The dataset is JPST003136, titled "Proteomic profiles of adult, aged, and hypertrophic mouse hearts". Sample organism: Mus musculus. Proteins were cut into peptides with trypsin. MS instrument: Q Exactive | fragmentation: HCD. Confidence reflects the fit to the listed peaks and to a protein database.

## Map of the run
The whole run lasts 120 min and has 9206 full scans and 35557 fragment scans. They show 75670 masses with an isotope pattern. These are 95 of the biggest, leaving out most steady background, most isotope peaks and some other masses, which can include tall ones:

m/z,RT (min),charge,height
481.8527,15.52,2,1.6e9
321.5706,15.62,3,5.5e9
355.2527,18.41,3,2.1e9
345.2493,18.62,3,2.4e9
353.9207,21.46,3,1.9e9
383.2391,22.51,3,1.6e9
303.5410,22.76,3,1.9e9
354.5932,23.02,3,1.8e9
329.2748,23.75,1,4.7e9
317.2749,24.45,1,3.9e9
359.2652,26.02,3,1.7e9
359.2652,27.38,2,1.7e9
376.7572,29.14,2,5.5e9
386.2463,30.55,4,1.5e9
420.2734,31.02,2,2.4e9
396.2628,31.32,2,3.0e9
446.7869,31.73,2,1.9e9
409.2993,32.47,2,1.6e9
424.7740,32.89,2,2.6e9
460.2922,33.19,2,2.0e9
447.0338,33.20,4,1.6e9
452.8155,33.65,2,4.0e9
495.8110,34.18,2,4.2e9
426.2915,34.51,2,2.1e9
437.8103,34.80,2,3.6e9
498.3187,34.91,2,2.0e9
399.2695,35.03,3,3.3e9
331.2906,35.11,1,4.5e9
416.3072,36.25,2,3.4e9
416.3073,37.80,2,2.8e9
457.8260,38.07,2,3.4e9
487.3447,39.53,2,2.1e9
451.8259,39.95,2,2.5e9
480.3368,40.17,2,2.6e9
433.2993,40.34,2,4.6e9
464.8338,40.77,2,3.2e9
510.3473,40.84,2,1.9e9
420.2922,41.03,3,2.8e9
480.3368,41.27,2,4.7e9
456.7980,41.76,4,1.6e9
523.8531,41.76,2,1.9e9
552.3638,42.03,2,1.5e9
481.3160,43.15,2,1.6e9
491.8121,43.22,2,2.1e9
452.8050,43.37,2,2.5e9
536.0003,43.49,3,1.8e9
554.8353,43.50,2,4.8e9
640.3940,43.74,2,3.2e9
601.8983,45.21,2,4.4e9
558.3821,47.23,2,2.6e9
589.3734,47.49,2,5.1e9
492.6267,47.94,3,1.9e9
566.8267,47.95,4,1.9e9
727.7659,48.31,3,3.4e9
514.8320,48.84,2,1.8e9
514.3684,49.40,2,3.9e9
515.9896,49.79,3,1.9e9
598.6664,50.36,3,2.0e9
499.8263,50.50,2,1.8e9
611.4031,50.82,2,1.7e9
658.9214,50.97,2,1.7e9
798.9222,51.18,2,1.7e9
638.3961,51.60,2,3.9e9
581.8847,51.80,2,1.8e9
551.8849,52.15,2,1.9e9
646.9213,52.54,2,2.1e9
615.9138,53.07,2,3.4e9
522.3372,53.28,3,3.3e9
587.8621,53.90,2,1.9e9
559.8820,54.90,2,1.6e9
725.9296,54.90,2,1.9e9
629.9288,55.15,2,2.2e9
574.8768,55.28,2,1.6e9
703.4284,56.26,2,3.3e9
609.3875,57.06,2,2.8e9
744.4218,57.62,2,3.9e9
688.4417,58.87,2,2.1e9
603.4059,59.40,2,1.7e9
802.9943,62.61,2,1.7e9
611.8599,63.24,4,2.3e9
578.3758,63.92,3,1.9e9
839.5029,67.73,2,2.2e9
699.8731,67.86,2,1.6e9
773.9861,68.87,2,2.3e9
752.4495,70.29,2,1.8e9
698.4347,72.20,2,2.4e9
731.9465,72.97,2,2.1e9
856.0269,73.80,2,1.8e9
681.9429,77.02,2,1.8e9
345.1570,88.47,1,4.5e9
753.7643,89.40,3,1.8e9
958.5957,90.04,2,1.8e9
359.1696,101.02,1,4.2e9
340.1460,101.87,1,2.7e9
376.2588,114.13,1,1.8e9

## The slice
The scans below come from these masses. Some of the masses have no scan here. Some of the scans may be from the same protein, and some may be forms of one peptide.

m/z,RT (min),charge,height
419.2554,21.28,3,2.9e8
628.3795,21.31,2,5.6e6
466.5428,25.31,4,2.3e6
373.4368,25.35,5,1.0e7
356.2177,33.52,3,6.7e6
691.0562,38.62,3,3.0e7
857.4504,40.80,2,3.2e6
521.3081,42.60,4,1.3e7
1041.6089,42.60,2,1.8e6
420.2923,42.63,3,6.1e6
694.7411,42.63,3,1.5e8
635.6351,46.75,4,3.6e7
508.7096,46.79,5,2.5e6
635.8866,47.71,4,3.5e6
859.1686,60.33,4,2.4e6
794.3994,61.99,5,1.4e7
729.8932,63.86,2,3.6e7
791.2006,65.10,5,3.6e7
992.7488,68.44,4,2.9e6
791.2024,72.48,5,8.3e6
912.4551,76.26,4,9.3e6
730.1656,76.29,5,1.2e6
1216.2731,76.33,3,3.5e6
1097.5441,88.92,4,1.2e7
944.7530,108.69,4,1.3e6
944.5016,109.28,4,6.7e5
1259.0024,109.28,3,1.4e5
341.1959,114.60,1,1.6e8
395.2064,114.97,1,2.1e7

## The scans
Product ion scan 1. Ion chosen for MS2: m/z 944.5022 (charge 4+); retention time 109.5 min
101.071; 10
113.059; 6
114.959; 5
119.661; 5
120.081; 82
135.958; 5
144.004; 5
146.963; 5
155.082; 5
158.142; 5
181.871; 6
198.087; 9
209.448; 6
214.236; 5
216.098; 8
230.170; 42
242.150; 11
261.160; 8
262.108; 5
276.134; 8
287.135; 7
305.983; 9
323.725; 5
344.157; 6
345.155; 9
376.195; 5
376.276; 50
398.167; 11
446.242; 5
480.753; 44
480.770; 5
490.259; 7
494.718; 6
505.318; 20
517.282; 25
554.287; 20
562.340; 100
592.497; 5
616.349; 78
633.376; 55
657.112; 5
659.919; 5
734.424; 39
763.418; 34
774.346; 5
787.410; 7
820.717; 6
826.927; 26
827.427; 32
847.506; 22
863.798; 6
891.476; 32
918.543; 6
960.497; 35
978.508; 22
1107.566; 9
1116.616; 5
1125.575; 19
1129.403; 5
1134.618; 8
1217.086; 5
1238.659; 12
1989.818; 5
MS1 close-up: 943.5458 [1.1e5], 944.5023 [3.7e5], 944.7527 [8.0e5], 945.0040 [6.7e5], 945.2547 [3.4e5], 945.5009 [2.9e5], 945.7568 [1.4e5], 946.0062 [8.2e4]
Possible sequences:
1. [+229.1629]-ASEVFQSFLQSQAFIESSILQADTALTAGEK[+229.1629] | 99%
Source protein: Guanylate-binding protein 6 (Gbp6, A0A0G2JDV3)
Fragment annotation:
m/z 101.071: imm(Q)
m/z 120.081: imm(F)
m/z 198.087: int QS-H2O
m/z 216.098: int QS
m/z 230.170: whole tag
m/z 242.150: int LQ
m/z 261.160: int FL
m/z 276.134: int FQ
m/z 287.135: int SQA
m/z 344.157: int QSQ
m/z 376.276: y1
m/z 505.318: y2
m/z 517.282: b3
m/z 562.340: y3
m/z 616.349: b4
m/z 633.376: y4
m/z 734.424: y5
m/z 763.418: b5
m/z 847.506: y6
m/z 891.476: b6
m/z 918.543: y7
m/z 960.497: b7-H2O
m/z 978.508: b7
m/z 1107.566: b8-H2O
m/z 1116.616: y9-H2O
m/z 1125.575: b8
m/z 1134.618: y9
m/z 1238.659: b9

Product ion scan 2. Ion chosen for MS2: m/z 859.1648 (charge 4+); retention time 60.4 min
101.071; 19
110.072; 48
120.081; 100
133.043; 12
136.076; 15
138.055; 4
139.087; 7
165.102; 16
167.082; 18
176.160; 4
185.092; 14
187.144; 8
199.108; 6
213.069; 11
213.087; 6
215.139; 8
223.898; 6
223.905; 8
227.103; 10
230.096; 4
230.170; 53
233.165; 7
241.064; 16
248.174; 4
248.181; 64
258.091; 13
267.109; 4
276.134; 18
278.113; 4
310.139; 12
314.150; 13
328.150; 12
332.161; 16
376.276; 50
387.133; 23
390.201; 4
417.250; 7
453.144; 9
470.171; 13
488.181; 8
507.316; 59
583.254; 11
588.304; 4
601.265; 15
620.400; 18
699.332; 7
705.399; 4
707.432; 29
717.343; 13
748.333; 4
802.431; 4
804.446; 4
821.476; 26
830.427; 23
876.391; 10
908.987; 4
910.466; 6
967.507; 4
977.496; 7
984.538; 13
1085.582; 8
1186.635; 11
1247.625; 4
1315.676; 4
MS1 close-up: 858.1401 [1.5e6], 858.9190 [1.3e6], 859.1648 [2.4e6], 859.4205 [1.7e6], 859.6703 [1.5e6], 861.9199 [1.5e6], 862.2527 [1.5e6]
Possible sequences:
1. C[+57.0215]PETLFQPSFIGM[+15.9949]ESAGIHETTYNSIMK[+229.1629] | 98%
Source protein: Actin, alpha cardiac muscle 1 (Actc1, P68033) (or a close relative)
Fragment annotation:
m/z 101.071: imm(Q)
m/z 110.072: imm(H)
m/z 120.081: imm(F)
m/z 133.043: a1
m/z 136.076: imm(Y)
m/z 167.082: int PS-H2O
m/z 185.092: int PS
m/z 187.144: int TL-CO
m/z 199.108: int PE-CO
m/z 215.139: int TL
m/z 227.103: int PE
m/z 230.096: a2
m/z 230.170: whole tag
m/z 258.091: b2
m/z 267.109: int HE
m/z 276.134: int FQ
m/z 278.113: int YN
m/z 310.139: int PET-H2O
m/z 314.150: int PSF-H2O
m/z 328.150: int PET
m/z 332.161: int PSF
m/z 376.276: y1
m/z 387.133: b3
m/z 470.171: b4-H2O
m/z 488.181: b4
m/z 507.316: y2
m/z 583.254: b5-H2O
m/z 588.304: int PETLF
m/z 601.265: b5
m/z 620.400: y3
m/z 707.432: y4
m/z 748.333: b6
m/z 804.446: y5-NH3
m/z 821.476: y5
m/z 876.391: b7
m/z 967.507: y6-NH3
m/z 984.538: y6
m/z 1085.582: y7
m/z 1186.635: y8
m/z 1315.676: y9

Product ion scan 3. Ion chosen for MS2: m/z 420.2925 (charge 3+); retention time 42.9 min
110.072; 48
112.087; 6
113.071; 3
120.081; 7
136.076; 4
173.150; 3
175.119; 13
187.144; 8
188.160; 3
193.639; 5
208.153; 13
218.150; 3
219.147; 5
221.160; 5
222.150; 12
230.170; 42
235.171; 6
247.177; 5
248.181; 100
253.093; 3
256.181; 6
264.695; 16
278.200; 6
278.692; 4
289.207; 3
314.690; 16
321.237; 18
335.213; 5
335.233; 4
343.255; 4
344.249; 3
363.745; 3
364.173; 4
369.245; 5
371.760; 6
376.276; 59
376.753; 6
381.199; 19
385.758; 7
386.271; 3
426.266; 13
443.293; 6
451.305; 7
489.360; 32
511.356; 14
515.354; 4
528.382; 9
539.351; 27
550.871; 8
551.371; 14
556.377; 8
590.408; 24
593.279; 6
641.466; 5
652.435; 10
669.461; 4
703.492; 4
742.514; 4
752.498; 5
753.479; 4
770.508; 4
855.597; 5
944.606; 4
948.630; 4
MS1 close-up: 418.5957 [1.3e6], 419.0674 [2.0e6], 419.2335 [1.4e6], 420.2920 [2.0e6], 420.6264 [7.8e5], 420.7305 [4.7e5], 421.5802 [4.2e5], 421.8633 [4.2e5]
Possible sequences:
1. [+229.1629]-RGILTLK[+229.1629] | 99%
Source protein: Actin, alpha cardiac muscle 1 (Actc1, P68033) (or a close relative)
Fragment annotation:
m/z 112.087: imm(R-NH3)
m/z 193.639: b1++
m/z 222.150: b2++
m/z 230.170: whole tag
m/z 235.171: y4+++
m/z 278.692: b3++
m/z 335.233: b4++
m/z 376.276: y1
m/z 376.753: b5-H2O++
m/z 385.758: b5++
m/z 386.271: b1
m/z 426.266: b2-NH3
m/z 443.293: b2
m/z 489.360: y2
m/z 528.382: a3
m/z 539.351: b3-NH3
m/z 556.377: b3
m/z 590.408: y3
m/z 641.466: a4
m/z 652.435: b4-NH3
m/z 669.461: b4
m/z 703.492: y4
m/z 742.514: a5
m/z 752.498: b5-H2O
m/z 753.479: b5-NH3
m/z 770.508: b5

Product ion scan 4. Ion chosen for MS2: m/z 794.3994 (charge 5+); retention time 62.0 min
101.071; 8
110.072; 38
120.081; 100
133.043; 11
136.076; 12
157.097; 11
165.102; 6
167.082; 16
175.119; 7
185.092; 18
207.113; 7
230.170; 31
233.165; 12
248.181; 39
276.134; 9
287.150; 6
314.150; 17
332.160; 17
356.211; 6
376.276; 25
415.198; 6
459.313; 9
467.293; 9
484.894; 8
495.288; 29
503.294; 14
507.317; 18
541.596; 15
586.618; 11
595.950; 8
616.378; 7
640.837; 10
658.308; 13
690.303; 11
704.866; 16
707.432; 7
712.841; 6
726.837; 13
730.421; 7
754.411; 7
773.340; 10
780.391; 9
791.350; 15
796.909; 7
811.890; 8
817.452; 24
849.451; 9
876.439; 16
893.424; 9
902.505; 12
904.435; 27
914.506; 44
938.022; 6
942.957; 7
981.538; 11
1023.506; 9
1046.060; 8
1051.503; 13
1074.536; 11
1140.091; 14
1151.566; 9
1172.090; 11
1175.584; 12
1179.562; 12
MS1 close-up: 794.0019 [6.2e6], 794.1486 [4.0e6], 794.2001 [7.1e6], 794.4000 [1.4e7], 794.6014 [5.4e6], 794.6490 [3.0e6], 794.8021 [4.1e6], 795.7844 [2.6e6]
Possible sequences:
1. [+229.1629]-FRC[+57.0215]PETLFQPSFIGM[+15.9949]ESAGIHETTYNSIMK[+229.1629] isolated at M+2 | 50%
2. [+229.1629]-FRC[+57.0215]PETLFQPSFIGM[+15.9949]ESAGIHETTYN[+0.9840]SIMK[+229.1629] isolated at M+1 | 10%
Source protein: Actin, alpha cardiac muscle 1 (Actc1, P68033) (or a close relative), if the peptide is right
Fragment annotation, assuming the first:
m/z 101.071: imm(Q)
m/z 110.072: imm(H)
m/z 120.081: imm(F)
m/z 133.043: imm(C(cam))
m/z 136.076: imm(Y)
m/z 230.170: whole tag
m/z 314.150: int PSF-H2O
m/z 332.160: int PSF
m/z 376.276: y1
m/z 507.317: y2
m/z 640.837: b8++
m/z 704.866: b9++
m/z 707.432: y4
m/z 796.909: b11++

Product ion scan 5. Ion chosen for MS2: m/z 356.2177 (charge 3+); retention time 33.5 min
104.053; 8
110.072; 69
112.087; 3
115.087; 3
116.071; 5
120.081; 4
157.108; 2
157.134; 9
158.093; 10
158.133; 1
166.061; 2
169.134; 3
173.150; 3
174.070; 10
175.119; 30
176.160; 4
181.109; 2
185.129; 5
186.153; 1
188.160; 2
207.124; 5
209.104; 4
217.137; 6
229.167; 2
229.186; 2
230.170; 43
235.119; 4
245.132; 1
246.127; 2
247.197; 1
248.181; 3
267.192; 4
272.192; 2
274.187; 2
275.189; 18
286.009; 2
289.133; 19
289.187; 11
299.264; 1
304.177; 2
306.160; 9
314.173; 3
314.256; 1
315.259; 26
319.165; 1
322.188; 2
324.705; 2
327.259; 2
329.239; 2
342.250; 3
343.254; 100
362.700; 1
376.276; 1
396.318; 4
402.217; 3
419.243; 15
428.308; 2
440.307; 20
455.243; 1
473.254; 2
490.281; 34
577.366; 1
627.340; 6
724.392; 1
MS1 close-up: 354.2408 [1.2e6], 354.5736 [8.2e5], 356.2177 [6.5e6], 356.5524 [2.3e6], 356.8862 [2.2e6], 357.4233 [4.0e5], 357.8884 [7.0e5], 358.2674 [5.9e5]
Possible sequences:
1. [+229.1629]-LPHAIMR | 99%
Source protein: Actin, alpha cardiac muscle 1 (Actc1, P68033) (or a close relative)
Fragment annotation:
m/z 104.053: imm(M)
m/z 110.072: imm(H)
m/z 112.087: imm(R-NH3)
m/z 157.108: y1-H2O
m/z 157.134: int AI-CO
m/z 158.093: y1-NH3
m/z 175.119: y1
m/z 181.109: int HA-CO
m/z 185.129: int AI
m/z 207.124: int PH-CO
m/z 209.104: int HA
m/z 217.137: int IM-CO
m/z 230.170: whole tag
m/z 235.119: int PH
m/z 245.132: int IM
m/z 289.133: y2-NH3
m/z 289.187: b3++
m/z 306.160: y2
m/z 314.173: y5++
m/z 315.259: a1
m/z 322.188: int HAI
m/z 324.705: b4++
m/z 343.254: b1
m/z 362.700: y6++
m/z 402.217: y3-NH3
m/z 419.243: y3
m/z 440.307: b2
m/z 473.254: y4-NH3
m/z 490.281: y4
m/z 577.366: b3
m/z 627.340: y5
m/z 724.392: y6

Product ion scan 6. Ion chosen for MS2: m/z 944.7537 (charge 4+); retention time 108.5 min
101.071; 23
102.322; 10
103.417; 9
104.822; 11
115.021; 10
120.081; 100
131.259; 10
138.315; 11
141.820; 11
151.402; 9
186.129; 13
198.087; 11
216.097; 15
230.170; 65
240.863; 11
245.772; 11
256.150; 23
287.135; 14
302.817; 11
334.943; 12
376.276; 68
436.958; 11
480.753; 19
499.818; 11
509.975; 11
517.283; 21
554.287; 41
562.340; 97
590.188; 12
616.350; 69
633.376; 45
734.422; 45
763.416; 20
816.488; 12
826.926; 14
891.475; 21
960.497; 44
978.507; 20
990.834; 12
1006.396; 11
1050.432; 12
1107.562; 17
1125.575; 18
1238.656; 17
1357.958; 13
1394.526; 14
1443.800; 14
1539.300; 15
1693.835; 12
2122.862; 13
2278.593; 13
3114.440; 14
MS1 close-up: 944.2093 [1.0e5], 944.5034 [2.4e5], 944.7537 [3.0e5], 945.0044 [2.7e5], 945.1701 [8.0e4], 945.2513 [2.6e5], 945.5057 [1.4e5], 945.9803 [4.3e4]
Possible sequences:
1. [+229.1629]-ASEVFQSFLQSQAFIESSILQADTALTAGEK[+229.1629] isolated at M+1 | 90%
Source protein: Guanylate-binding protein 6 (Gbp6, A0A0G2JDV3)
Fragment annotation:
m/z 101.071: imm(Q)
m/z 120.081: imm(F)
m/z 198.087: int QS-H2O
m/z 216.097: int QS
m/z 230.170: whole tag
m/z 287.135: int SQA
m/z 376.276: y1
m/z 517.283: b3
m/z 562.340: y3
m/z 616.350: b4
m/z 633.376: y4
m/z 734.422: y5
m/z 763.416: b5
m/z 891.475: b6
m/z 960.497: b7-H2O
m/z 978.507: b7
m/z 1107.562: b8-H2O
m/z 1125.575: b8
m/z 1238.656: b9

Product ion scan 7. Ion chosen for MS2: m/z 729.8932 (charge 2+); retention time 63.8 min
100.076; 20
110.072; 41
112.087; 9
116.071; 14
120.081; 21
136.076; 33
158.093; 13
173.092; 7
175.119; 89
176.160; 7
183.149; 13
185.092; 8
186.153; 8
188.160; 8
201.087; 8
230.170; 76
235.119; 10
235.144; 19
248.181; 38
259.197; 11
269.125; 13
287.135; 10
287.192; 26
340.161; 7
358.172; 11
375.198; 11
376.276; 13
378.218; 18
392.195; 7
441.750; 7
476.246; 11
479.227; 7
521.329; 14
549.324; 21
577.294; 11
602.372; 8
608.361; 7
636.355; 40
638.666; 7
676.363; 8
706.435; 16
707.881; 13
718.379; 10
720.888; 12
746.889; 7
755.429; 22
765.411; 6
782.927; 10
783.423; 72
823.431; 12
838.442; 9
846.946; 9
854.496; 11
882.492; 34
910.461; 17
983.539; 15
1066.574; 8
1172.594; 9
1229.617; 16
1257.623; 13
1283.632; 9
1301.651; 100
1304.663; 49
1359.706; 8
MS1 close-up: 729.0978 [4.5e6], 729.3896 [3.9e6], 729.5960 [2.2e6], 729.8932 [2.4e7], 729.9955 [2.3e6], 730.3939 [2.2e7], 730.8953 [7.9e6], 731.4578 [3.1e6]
Possible sequences:
1. [+229.1629]-RYSFVTTAER | 90%
Source protein: a variant or close relative of Actin, alpha cardiac muscle 1 (Actc1, P68033)
Fragment annotation:
m/z 112.087: imm(R-NH3)
m/z 120.081: imm(F)
m/z 136.076: imm(Y)
m/z 158.093: y1-NH3
m/z 175.119: y1
m/z 230.170: whole tag
m/z 287.135: y2-NH3
m/z 358.172: y3-NH3
m/z 375.198: y3
m/z 441.750: b5++
m/z 476.246: y4
m/z 577.294: y5
m/z 676.363: y6
m/z 720.888: prec-H2O++
m/z 823.431: y7
m/z 882.492: b5
m/z 910.461: y8
m/z 983.539: b6
m/z 1066.574: b7-H2O

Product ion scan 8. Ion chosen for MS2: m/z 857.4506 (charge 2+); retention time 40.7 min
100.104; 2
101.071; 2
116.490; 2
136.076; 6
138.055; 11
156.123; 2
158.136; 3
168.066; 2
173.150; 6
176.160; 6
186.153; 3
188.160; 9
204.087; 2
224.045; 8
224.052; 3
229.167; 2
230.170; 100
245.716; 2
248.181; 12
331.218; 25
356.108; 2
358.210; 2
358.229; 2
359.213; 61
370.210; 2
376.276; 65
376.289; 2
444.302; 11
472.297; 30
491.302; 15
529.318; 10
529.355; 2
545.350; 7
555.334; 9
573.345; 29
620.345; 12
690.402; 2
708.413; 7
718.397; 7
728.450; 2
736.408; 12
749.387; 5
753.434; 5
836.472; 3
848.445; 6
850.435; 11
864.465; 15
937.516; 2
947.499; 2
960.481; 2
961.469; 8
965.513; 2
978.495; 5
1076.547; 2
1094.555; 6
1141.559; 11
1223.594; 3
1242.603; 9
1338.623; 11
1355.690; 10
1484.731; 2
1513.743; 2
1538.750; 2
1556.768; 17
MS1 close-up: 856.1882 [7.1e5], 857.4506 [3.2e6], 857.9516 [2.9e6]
Possible sequences:
1. [+229.1629]-ELTYQTEEDK[+229.1629] | 99%
Source protein: Myosin-6 (Myh6, Q02566)
Fragment annotation:
m/z 101.071: imm(Q)
m/z 136.076: imm(Y)
m/z 230.170: whole tag
m/z 331.218: a1
m/z 359.213: b1
m/z 376.276: y1
m/z 444.302: a2
m/z 472.297: b2
m/z 491.302: y2
m/z 545.350: a3
m/z 555.334: b3-H2O
m/z 573.345: b3
m/z 620.345: y3
m/z 708.413: a4
m/z 718.397: b4-H2O
m/z 736.408: b4
m/z 749.387: y4
m/z 836.472: a5
m/z 848.445: prec-H2O++
m/z 850.435: y5
m/z 864.465: b5
m/z 937.516: a6
m/z 947.499: b6-H2O
m/z 960.481: y6-H2O
m/z 961.469: y6-NH3
m/z 965.513: b6
m/z 978.495: y6
m/z 1076.547: b7-H2O
m/z 1094.555: b7
m/z 1141.559: y7
m/z 1223.594: b8
m/z 1242.603: y8
m/z 1338.623: b9
m/z 1355.690: y9

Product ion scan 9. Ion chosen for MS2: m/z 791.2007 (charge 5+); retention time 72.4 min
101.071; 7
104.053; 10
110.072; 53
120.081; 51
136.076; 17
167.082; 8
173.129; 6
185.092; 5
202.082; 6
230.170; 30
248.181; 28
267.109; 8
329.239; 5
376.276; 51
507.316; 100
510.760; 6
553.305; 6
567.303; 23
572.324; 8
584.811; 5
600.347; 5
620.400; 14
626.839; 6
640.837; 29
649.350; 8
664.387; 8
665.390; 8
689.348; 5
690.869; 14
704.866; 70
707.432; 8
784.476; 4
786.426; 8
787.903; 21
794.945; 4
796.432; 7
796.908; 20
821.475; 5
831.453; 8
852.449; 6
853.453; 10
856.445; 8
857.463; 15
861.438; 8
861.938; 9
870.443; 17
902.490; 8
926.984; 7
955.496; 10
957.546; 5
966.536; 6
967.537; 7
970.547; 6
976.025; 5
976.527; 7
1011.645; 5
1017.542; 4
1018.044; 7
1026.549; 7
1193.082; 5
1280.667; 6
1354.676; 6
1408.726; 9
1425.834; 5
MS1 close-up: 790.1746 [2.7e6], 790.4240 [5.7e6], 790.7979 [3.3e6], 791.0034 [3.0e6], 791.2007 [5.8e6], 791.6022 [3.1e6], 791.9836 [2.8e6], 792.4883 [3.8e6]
Possible sequences:
1. [+229.1629]-FRC[+57.0215]PETLFQPSFIGMESAGIHETTYNSIMK[+229.1629] isolated at M+2 | 85%
Source protein: Actin, alpha cardiac muscle 1 (Actc1, P68033) (or a close relative)
Fragment annotation:
m/z 101.071: imm(Q)
m/z 104.053: imm(M)
m/z 110.072: imm(H)
m/z 120.081: imm(F)
m/z 136.076: imm(Y)
m/z 167.082: int PS-H2O
m/z 185.092: int PS
m/z 202.082: int NS
m/z 230.170: whole tag
m/z 267.109: int HE
m/z 376.276: y1
m/z 507.316: y2
m/z 510.760: b6++
m/z 567.303: b7++
m/z 584.811: y8-H2O++
m/z 620.400: y3
m/z 640.837: b8++
m/z 704.866: b9++
m/z 707.432: y4
m/z 787.903: b11-H2O++
m/z 796.908: b11++
m/z 821.475: y5
m/z 861.438: b12-H2O++
m/z 861.938: b12-H2O++ isotope
m/z 870.443: b12++
m/z 926.984: b13++
m/z 955.496: b14++
m/z 966.536: y6-H2O
m/z 967.537: y6-H2O isotope
m/z 1193.082: b19++
m/z 1280.667: b8
m/z 1408.726: b9

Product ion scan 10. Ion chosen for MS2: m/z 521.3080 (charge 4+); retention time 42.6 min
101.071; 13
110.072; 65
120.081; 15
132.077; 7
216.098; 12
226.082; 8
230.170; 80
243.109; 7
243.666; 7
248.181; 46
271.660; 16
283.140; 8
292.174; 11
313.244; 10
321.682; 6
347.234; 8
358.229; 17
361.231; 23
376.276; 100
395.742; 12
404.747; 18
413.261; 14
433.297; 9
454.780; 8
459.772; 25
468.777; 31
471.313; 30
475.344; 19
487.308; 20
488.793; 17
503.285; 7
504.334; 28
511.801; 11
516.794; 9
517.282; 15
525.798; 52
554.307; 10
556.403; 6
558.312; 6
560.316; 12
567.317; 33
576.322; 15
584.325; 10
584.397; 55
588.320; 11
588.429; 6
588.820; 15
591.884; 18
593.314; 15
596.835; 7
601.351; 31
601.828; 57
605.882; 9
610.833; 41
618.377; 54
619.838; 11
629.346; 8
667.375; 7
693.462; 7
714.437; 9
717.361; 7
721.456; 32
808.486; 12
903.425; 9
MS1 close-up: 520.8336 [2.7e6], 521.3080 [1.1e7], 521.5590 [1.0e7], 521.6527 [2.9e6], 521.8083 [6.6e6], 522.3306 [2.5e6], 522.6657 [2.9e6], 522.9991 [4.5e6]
Possible sequences:
1. [+229.1629]-QLLHSQNTSLINQK[+229.1629] | 99%
Source protein: Myosin-6 (Myh6, Q02566) (or a close relative)
Fragment annotation:
m/z 101.071: imm(Q)
m/z 110.072: imm(H)
m/z 216.098: int SQ
m/z 230.170: whole tag
m/z 243.109: int QN
m/z 358.229: b1
m/z 361.231: b4++
m/z 376.276: y1
m/z 395.742: b5-H2O++
m/z 404.747: b5++
m/z 459.772: b6-H2O++
m/z 468.777: b6++
m/z 471.313: b2
m/z 487.308: y2-NH3
m/z 504.334: y2
m/z 516.794: b7-H2O++
m/z 517.282: b7-NH3++
m/z 525.798: b7++
m/z 556.403: a3
m/z 567.317: b8-H2O++
m/z 576.322: b8++
m/z 584.397: b3
m/z 601.351: y3-NH3
m/z 610.833: b9-H2O++
m/z 618.377: y3
m/z 619.838: b9++
m/z 667.375: b10-H2O++
m/z 693.462: a4
m/z 714.437: y4-NH3
m/z 721.456: b4
m/z 808.486: b5

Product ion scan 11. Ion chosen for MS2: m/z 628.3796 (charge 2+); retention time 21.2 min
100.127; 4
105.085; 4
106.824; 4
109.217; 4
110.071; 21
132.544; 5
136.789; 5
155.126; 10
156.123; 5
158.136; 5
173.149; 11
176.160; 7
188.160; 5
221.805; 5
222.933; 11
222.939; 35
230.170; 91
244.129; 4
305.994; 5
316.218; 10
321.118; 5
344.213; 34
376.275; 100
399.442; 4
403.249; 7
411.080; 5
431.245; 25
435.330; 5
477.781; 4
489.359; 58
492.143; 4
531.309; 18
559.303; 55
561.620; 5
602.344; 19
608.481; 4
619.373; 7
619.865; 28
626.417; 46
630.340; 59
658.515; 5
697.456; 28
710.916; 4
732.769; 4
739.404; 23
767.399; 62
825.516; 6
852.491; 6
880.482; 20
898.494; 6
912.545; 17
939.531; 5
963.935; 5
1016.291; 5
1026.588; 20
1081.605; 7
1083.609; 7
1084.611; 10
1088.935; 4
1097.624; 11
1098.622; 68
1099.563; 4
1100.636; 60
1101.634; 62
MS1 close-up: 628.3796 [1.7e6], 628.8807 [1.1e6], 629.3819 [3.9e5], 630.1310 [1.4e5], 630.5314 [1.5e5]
Possible sequences:
1. [+229.1629]-NSQAHLK[+229.1629] | 99%
Source protein: Myosin-6 (Myh6, Q02566)
Fragment annotation:
m/z 110.071: imm(H)
m/z 230.170: whole tag
m/z 316.218: a1
m/z 344.213: b1
m/z 376.275: y1
m/z 403.249: a2
m/z 431.245: b2
m/z 489.359: y2
m/z 531.309: a3
m/z 559.303: b3
m/z 602.344: a4
m/z 619.373: prec-H2O++
m/z 619.865: prec-NH3++
m/z 626.417: y3
m/z 630.340: b4
m/z 697.456: y4
m/z 739.404: a5
m/z 767.399: b5
m/z 825.516: y5
m/z 852.491: a6
m/z 880.482: b6
m/z 912.545: y6

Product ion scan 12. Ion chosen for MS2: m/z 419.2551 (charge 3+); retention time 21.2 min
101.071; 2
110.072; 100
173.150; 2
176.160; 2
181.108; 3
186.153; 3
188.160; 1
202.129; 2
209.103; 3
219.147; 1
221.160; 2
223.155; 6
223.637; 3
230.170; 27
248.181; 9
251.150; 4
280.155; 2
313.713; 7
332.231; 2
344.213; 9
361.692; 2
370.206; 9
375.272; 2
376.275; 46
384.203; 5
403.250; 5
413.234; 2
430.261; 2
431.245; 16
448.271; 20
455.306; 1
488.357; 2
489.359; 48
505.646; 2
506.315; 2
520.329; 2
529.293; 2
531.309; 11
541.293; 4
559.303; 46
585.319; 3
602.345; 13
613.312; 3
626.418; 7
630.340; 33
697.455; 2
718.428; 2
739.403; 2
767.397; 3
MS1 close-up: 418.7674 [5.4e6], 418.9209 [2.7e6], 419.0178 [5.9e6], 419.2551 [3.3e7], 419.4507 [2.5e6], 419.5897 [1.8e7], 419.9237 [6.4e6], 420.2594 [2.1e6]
The same neutral mass as scan 11, at another charge and at about the same time. Recurring here: scan 11's b2, b3, b4, b5, y1, y2, y3 and y4.
Possible sequences:
1. [+229.1629]-NSQAHLK[+229.1629] | 99%
Source protein: Myosin-6 (Myh6, Q02566)
Fragment annotation:
m/z 101.071: imm(Q)
m/z 110.072: imm(H)
m/z 181.108: int AH-CO
m/z 209.103: int AH
m/z 223.155: int HL-CO
m/z 230.170: whole tag
m/z 251.150: int HL
m/z 313.713: y3++
m/z 344.213: b1
m/z 376.275: y1
m/z 384.203: b5++
m/z 403.250: a2
m/z 413.234: b2-H2O
m/z 431.245: b2
m/z 489.359: y2
m/z 531.309: a3
m/z 541.293: b3-H2O
m/z 559.303: b3
m/z 602.345: a4
m/z 613.312: b4-NH3
m/z 626.418: y3
m/z 630.340: b4
m/z 697.455: y4
m/z 739.403: a5
m/z 767.397: b5

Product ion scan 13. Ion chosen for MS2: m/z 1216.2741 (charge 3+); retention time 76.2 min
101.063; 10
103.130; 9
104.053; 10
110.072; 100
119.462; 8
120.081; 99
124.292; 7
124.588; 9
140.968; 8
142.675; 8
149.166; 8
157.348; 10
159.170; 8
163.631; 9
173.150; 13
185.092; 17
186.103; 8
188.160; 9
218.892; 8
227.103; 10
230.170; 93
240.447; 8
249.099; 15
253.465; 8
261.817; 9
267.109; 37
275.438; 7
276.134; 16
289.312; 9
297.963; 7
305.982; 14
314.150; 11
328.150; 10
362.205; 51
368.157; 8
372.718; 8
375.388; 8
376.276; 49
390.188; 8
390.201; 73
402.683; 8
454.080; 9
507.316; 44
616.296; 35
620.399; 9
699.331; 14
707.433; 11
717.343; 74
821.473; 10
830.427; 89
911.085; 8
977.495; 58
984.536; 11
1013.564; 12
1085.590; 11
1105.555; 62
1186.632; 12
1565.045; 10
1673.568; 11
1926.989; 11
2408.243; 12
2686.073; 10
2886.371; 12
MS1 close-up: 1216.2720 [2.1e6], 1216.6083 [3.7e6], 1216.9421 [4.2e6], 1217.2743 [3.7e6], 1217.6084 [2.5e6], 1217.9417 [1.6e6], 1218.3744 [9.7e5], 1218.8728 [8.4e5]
Relative to scan 2, this peptide measures about 213.17 Da heavier. The peaks in common include that scan's y1, y2, y3, y4, y5, y6, y7 and y8.
Possible sequences:
1. [+229.1629]-C[+57.0215]PETLFQPSFIGMESAGIHETTYNSIMK[+229.1629] | 99%
Source protein: Actin, alpha cardiac muscle 1 (Actc1, P68033) (or a close relative)
Fragment annotation:
m/z 104.053: imm(M)
m/z 110.072: imm(H)
m/z 120.081: imm(F)
m/z 185.092: int PS
m/z 227.103: int PE
m/z 230.170: whole tag
m/z 249.099: int HE-H2O
m/z 267.109: int HE
m/z 276.134: int FQ
m/z 328.150: int PET
m/z 362.205: a1
m/z 368.157: int HET
m/z 376.276: y1
m/z 390.201: b1
m/z 507.316: y2
m/z 616.296: b3
m/z 620.399: y3
m/z 699.331: b4-H2O
m/z 707.433: y4
m/z 717.343: b4
m/z 821.473: y5
m/z 830.427: b5
m/z 977.495: b6
m/z 984.536: y6
m/z 1085.590: y7
m/z 1105.555: b7
m/z 1186.632: y8

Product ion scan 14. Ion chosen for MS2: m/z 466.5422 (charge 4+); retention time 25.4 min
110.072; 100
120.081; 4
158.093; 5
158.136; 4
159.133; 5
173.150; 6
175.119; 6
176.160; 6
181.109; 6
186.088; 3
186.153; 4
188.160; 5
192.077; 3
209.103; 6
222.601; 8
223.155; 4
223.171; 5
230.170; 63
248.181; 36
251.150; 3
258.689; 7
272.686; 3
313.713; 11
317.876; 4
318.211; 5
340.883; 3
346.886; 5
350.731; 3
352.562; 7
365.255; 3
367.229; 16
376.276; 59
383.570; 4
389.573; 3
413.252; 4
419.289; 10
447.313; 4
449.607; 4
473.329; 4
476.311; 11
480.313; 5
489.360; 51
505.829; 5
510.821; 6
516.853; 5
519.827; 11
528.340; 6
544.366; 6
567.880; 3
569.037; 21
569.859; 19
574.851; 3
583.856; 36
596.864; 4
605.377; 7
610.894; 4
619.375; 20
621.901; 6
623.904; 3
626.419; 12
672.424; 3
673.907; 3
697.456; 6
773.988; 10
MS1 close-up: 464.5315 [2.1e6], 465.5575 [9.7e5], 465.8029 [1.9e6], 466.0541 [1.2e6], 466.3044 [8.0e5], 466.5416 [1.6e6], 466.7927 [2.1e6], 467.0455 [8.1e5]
Compared with scan 11, this peptide measures about 607.40 Da heavier. The peaks in common include scan 11's y1, y2, y3 and y4.
Possible sequences:
1. [+229.1629]-HLK[+229.1629]NSQAHLK[+229.1629] | 99%
Source protein: Myosin-6 (Myh6, Q02566)
Fragment annotation:
m/z 110.072: imm(H)
m/z 181.109: int AH-CO
m/z 209.103: int AH
m/z 223.155: int HL-CO
m/z 230.170: whole tag
m/z 251.150: int HL
m/z 313.713: y3++
m/z 317.876: b4+++
m/z 346.886: b5+++
m/z 367.229: b1
m/z 376.276: y1
m/z 389.573: b6+++
m/z 413.252: b7+++
m/z 419.289: b3++
m/z 476.311: b4++
m/z 480.313: b2
m/z 489.360: y2
m/z 510.821: b5-H2O++
m/z 519.827: b5++
m/z 574.851: b6-H2O++
m/z 583.856: b6++
m/z 619.375: b7++
m/z 626.419: y3
m/z 672.424: int LK[+229.1629]NS
m/z 697.456: y4

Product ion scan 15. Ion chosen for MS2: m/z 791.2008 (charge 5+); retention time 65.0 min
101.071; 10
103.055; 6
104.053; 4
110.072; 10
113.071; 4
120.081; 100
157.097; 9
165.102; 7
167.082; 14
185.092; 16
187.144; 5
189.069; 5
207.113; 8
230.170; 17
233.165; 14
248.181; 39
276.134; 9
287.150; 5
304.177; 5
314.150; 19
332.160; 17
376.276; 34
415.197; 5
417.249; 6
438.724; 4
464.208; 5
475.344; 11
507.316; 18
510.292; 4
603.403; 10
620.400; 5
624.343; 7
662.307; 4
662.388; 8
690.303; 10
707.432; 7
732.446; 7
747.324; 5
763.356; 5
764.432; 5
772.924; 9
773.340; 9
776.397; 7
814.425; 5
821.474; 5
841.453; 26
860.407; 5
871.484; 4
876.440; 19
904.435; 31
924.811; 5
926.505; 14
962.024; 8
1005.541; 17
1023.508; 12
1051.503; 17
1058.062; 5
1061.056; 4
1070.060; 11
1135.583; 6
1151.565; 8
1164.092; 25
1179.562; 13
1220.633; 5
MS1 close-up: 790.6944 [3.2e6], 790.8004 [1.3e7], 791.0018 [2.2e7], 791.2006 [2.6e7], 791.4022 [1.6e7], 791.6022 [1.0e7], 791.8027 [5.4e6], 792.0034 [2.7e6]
Possible sequences:
1. [+229.1629]-FRC[+57.0215]PETLFQPSFIGMESAGIHETTYNSIMK[+229.1629] isolated at M+2 | 55%
Source protein: Actin, alpha cardiac muscle 1 (Actc1, P68033) (or a close relative), if the peptide is right
Fragment annotation:
m/z 101.071: imm(Q)
m/z 104.053: imm(M)
m/z 110.072: imm(H)
m/z 120.081: imm(F)
m/z 230.170: whole tag
m/z 314.150: int PSF-H2O
m/z 332.160: int PSF
m/z 376.276: y1
m/z 507.316: y2
m/z 620.400: y3
m/z 707.432: y4
m/z 821.474: y5

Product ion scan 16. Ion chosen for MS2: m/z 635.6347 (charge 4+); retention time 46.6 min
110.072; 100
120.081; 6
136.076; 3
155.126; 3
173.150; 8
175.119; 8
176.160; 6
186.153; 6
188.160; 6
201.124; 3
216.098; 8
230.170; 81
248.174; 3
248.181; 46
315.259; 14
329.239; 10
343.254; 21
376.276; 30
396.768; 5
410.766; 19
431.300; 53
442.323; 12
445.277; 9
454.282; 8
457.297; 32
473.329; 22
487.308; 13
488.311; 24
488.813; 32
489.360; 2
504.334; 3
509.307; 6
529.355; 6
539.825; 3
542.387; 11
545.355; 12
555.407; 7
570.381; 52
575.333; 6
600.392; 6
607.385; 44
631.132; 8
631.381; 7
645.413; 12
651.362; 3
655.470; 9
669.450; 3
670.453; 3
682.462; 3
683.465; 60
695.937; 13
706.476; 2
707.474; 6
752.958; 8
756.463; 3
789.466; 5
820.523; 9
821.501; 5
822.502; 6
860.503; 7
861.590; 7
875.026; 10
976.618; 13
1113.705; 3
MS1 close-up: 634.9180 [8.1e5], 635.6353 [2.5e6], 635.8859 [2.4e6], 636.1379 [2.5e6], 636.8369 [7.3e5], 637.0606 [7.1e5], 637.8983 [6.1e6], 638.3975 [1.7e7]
Possible sequences:
1. [+229.1629]-VQLLHSQNTSLIN[+0.9840]QK[+229.1629]K[+229.1629] | 95%
Source protein: Myosin-6 (Myh6, Q02566) (or a close relative)
Fragment annotation:
m/z 110.072: imm(H)
m/z 201.124: int SL
m/z 216.098: int SQ
m/z 230.170: whole tag
m/z 329.239: b1
m/z 376.276: y1
m/z 410.766: b5++
m/z 431.300: y3++
m/z 445.277: b6-H2O++
m/z 454.282: b6++
m/z 457.297: b2
m/z 488.813: y4++
m/z 509.307: b7-H2O++
m/z 542.387: a3
m/z 545.355: y5++
m/z 570.381: b3
m/z 575.333: b8++
m/z 631.132: prec-H2O++++
m/z 631.381: prec-NH3++++
m/z 645.413: y7++
m/z 655.470: a4
m/z 683.465: b4
m/z 695.937: y8++
m/z 752.958: y9++
m/z 820.523: b5
m/z 860.503: y11++
m/z 861.590: y3
m/z 976.618: y4

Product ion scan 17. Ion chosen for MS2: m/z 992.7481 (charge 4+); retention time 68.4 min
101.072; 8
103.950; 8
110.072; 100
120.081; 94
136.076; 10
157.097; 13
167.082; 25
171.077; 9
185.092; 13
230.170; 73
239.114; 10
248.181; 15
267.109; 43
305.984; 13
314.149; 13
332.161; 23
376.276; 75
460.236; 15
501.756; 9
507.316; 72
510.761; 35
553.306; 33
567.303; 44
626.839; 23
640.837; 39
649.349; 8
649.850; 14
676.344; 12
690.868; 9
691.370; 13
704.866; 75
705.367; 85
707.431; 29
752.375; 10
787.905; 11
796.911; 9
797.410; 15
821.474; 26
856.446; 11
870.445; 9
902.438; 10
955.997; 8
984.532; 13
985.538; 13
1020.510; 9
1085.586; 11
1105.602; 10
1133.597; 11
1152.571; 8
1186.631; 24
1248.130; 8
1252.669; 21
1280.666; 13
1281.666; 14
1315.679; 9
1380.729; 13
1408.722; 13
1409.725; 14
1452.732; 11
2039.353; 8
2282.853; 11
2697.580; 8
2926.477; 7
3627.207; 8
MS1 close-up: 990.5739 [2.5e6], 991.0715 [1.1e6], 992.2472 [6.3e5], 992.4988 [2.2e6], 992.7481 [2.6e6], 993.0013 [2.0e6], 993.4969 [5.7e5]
Possible sequences:
1. [+229.1629]-FRC[+57.0215]PETLFQPSFIGM[+15.9949]ESAGIHETTYNSIMK[+229.1629] isolated at M+2 | 99%
Source protein: Actin, alpha cardiac muscle 1 (Actc1, P68033) (or a close relative)
Fragment annotation:
m/z 101.072: imm(Q)
m/z 110.072: imm(H)
m/z 120.081: imm(F)
m/z 136.076: imm(Y)
m/z 157.097: int PS-CO
m/z 167.082: int PS-H2O
m/z 185.092: int PS
m/z 230.170: whole tag
m/z 239.114: int HE-CO
m/z 267.109: int HE
m/z 314.149: int PSF-H2O
m/z 332.161: int PSF
m/z 376.276: y1
m/z 460.236: b5++
m/z 501.756: b6-H2O++
m/z 507.316: y2
m/z 510.761: b6++
m/z 567.303: b7++
m/z 640.837: b8++
m/z 676.344: b3-NH3
m/z 704.866: b9++
m/z 705.367: b9++ isotope
m/z 707.431: y4
m/z 787.905: b11-H2O++
m/z 796.911: b11++
m/z 797.410: b11++ isotope
m/z 821.474: y5
m/z 870.445: b12++
m/z 902.438: b5-NH3
m/z 984.532: y6
m/z 985.538: y6 isotope
m/z 1020.510: b6
m/z 1085.586: y7
m/z 1105.602: a7
m/z 1133.597: b7
m/z 1186.631: y8
m/z 1252.669: a8
m/z 1280.666: b8
m/z 1281.666: b8 isotope
m/z 1315.679: y9
m/z 1380.729: a9
m/z 1408.722: b9
m/z 1409.725: b9 isotope
m/z 1452.732: y10

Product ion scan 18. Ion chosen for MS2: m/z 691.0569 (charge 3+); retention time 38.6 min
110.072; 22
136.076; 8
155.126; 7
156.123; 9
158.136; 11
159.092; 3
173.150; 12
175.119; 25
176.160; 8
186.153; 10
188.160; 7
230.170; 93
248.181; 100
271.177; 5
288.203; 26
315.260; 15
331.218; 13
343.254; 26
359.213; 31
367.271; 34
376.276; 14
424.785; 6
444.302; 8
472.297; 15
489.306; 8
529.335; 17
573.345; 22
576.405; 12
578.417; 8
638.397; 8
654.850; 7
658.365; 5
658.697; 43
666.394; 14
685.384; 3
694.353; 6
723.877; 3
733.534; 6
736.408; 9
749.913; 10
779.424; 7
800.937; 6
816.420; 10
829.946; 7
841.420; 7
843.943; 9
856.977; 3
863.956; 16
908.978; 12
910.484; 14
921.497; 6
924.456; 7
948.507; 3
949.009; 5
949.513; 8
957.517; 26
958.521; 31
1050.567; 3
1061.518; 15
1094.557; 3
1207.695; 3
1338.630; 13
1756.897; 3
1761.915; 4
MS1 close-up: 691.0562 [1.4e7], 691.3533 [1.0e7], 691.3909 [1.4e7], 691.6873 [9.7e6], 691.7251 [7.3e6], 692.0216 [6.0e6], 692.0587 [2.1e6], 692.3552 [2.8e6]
Relative to scan 8, this peptide measures about 357.26 Da heavier. Recurring here: scan 8's b1, b2, b3, b4, b7, b9 and y1. Moved by the same mass: scan 8's y5 to 1207.695 (y6 here).
Possible sequences:
1. [+229.1629]-ELTYQTEEDK[+229.1629]K[+229.1629] | 99%
Source protein: Myosin-6 (Myh6, Q02566)
Fragment annotation:
m/z 136.076: imm(Y)
m/z 230.170: whole tag
m/z 331.218: a1
m/z 359.213: b1
m/z 367.271: y2++
m/z 376.276: y1
m/z 424.785: y3++
m/z 444.302: a2
m/z 472.297: b2
m/z 489.306: y4++
m/z 573.345: b3
m/z 685.384: prec-NH3+++
m/z 733.534: y2
m/z 736.408: b4
m/z 749.913: y8++
m/z 856.977: y10++
m/z 1094.557: b7
m/z 1207.695: y6
m/z 1338.630: b9

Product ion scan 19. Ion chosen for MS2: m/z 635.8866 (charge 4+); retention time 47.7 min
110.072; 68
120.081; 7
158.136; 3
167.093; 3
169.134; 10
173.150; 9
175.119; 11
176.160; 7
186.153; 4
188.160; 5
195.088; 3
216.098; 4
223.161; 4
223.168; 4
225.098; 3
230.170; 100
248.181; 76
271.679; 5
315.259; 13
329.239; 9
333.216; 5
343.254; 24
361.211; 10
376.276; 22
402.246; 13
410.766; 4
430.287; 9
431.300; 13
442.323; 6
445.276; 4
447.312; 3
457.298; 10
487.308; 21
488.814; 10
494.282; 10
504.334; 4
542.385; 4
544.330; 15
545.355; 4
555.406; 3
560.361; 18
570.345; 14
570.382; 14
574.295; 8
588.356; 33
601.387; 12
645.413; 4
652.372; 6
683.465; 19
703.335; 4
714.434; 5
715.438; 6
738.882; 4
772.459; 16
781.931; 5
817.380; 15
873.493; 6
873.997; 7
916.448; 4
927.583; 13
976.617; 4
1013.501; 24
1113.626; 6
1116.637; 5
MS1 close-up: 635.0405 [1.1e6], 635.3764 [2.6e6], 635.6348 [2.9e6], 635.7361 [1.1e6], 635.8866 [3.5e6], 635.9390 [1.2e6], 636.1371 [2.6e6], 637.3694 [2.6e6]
Possible sequences:
1. [+229.1629]-VQLLHSQNTSLIN[+0.9840]QK[+229.1629]K[+229.1629] isolated at M+1 | 85%
Source protein: Myosin-6 (Myh6, Q02566) (or a close relative)
Fragment annotation:
m/z 110.072: imm(H)
m/z 230.170: whole tag
m/z 329.239: b1
m/z 376.276: y1
m/z 410.766: b5++
m/z 431.300: y3++
m/z 445.276: b6-H2O++
m/z 457.298: b2
m/z 488.814: y4++
m/z 542.385: a3
m/z 545.355: y5++
m/z 570.382: b3
m/z 645.413: y7++
m/z 683.465: b4
m/z 714.434: int IN[+0.9840]QK[+229.1629]
m/z 715.438: int IN[+0.9840]QK[+229.1629] isotope
m/z 976.617: y4

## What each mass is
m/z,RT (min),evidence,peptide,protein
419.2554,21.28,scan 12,[+229.1629]-NSQAHLK[+229.1629],Myh6
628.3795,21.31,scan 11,[+229.1629]-NSQAHLK[+229.1629],Myh6
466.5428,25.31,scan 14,[+229.1629]-HLK[+229.1629]NSQAHLK[+229.1629],Myh6
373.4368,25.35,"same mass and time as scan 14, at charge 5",[+229.1629]-HLK[+229.1629]NSQAHLK[+229.1629],Myh6
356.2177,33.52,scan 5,[+229.1629]-LPHAIMR,Actc1 (or a close relative)
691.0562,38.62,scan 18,[+229.1629]-ELTYQTEEDK[+229.1629]K[+229.1629],Myh6
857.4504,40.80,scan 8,[+229.1629]-ELTYQTEEDK[+229.1629],Myh6
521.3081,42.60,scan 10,[+229.1629]-QLLHSQNTSLINQK[+229.1629],Myh6 (or a close relative)
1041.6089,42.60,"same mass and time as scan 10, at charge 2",[+229.1629]-QLLHSQNTSLINQK[+229.1629],Myh6 (or a close relative)
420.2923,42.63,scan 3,[+229.1629]-RGILTLK[+229.1629],Actc1 (or a close relative)
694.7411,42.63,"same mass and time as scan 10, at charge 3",[+229.1629]-QLLHSQNTSLINQK[+229.1629],Myh6 (or a close relative)
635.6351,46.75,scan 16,[+229.1629]-VQLLHSQNTSLIN[+0.9840]QK[+229.1629]K[+229.1629],Myh6 (or a close relative)
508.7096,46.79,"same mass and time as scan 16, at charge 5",[+229.1629]-VQLLHSQNTSLIN[+0.9840]QK[+229.1629]K[+229.1629],Myh6 (or a close relative)
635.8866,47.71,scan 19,[+229.1629]-VQLLHSQNTSLIN[+0.9840]QK[+229.1629]K[+229.1629] isolated at M+1,Myh6 (or a close relative)
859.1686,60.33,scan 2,C[+57.0215]PETLFQPSFIGM[+15.9949]ESAGIHETTYNSIMK[+229.1629],Actc1 (or a close relative)
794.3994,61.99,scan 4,[+229.1629]-FRC[+57.0215]PETLFQPSFIGM[+15.9949]ESAGIHETTYNSIMK[+229.1629] isolated at M+2 (uncertain),"Actc1 (or a close relative), if the peptide is right"
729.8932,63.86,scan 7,[+229.1629]-RYSFVTTAER,a variant or close relative of Actc1
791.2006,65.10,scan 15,[+229.1629]-FRC[+57.0215]PETLFQPSFIGMESAGIHETTYNSIMK[+229.1629] isolated at M+2 (uncertain),"Actc1 (or a close relative), if the peptide is right"
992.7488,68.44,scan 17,[+229.1629]-FRC[+57.0215]PETLFQPSFIGM[+15.9949]ESAGIHETTYNSIMK[+229.1629] isolated at M+2,Actc1 (or a close relative)
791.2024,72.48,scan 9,[+229.1629]-FRC[+57.0215]PETLFQPSFIGMESAGIHETTYNSIMK[+229.1629] isolated at M+2,Actc1 (or a close relative)
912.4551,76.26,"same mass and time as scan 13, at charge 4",[+229.1629]-C[+57.0215]PETLFQPSFIGMESAGIHETTYNSIMK[+229.1629],Actc1 (or a close relative)
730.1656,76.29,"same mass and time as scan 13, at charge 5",[+229.1629]-C[+57.0215]PETLFQPSFIGMESAGIHETTYNSIMK[+229.1629],Actc1 (or a close relative)
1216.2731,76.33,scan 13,[+229.1629]-C[+57.0215]PETLFQPSFIGMESAGIHETTYNSIMK[+229.1629],Actc1 (or a close relative)
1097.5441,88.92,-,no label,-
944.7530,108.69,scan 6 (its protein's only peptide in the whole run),[+229.1629]-ASEVFQSFLQSQAFIESSILQADTALTAGEK[+229.1629] isolated at M+1,Gbp6 (rests on one peptide)
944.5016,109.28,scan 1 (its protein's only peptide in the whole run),[+229.1629]-ASEVFQSFLQSQAFIESSILQADTALTAGEK[+229.1629],Gbp6 (rests on one peptide)
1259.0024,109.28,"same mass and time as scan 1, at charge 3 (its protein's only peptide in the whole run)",[+229.1629]-ASEVFQSFLQSQAFIESSILQADTALTAGEK[+229.1629],Gbp6 (rests on one peptide)
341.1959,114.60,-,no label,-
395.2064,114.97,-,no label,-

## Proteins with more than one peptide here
- Scans 2, 3, 5, 7, 9, 13 and 17: 5 peptides of Actin, alpha cardiac muscle 1 (Actc1, P68033) or of its close relatives. Scans 4 and 15 may belong here too.
- Scans 8, 10, 11, 12, 14, 16, 18 and 19: 6 peptides of Myosin-6 (Myh6, Q02566). These scans cover residues 1644-1653, 1715-1730 and 1851-1861 of its 1938 residues. 2 of the peptides could also come from a close relative.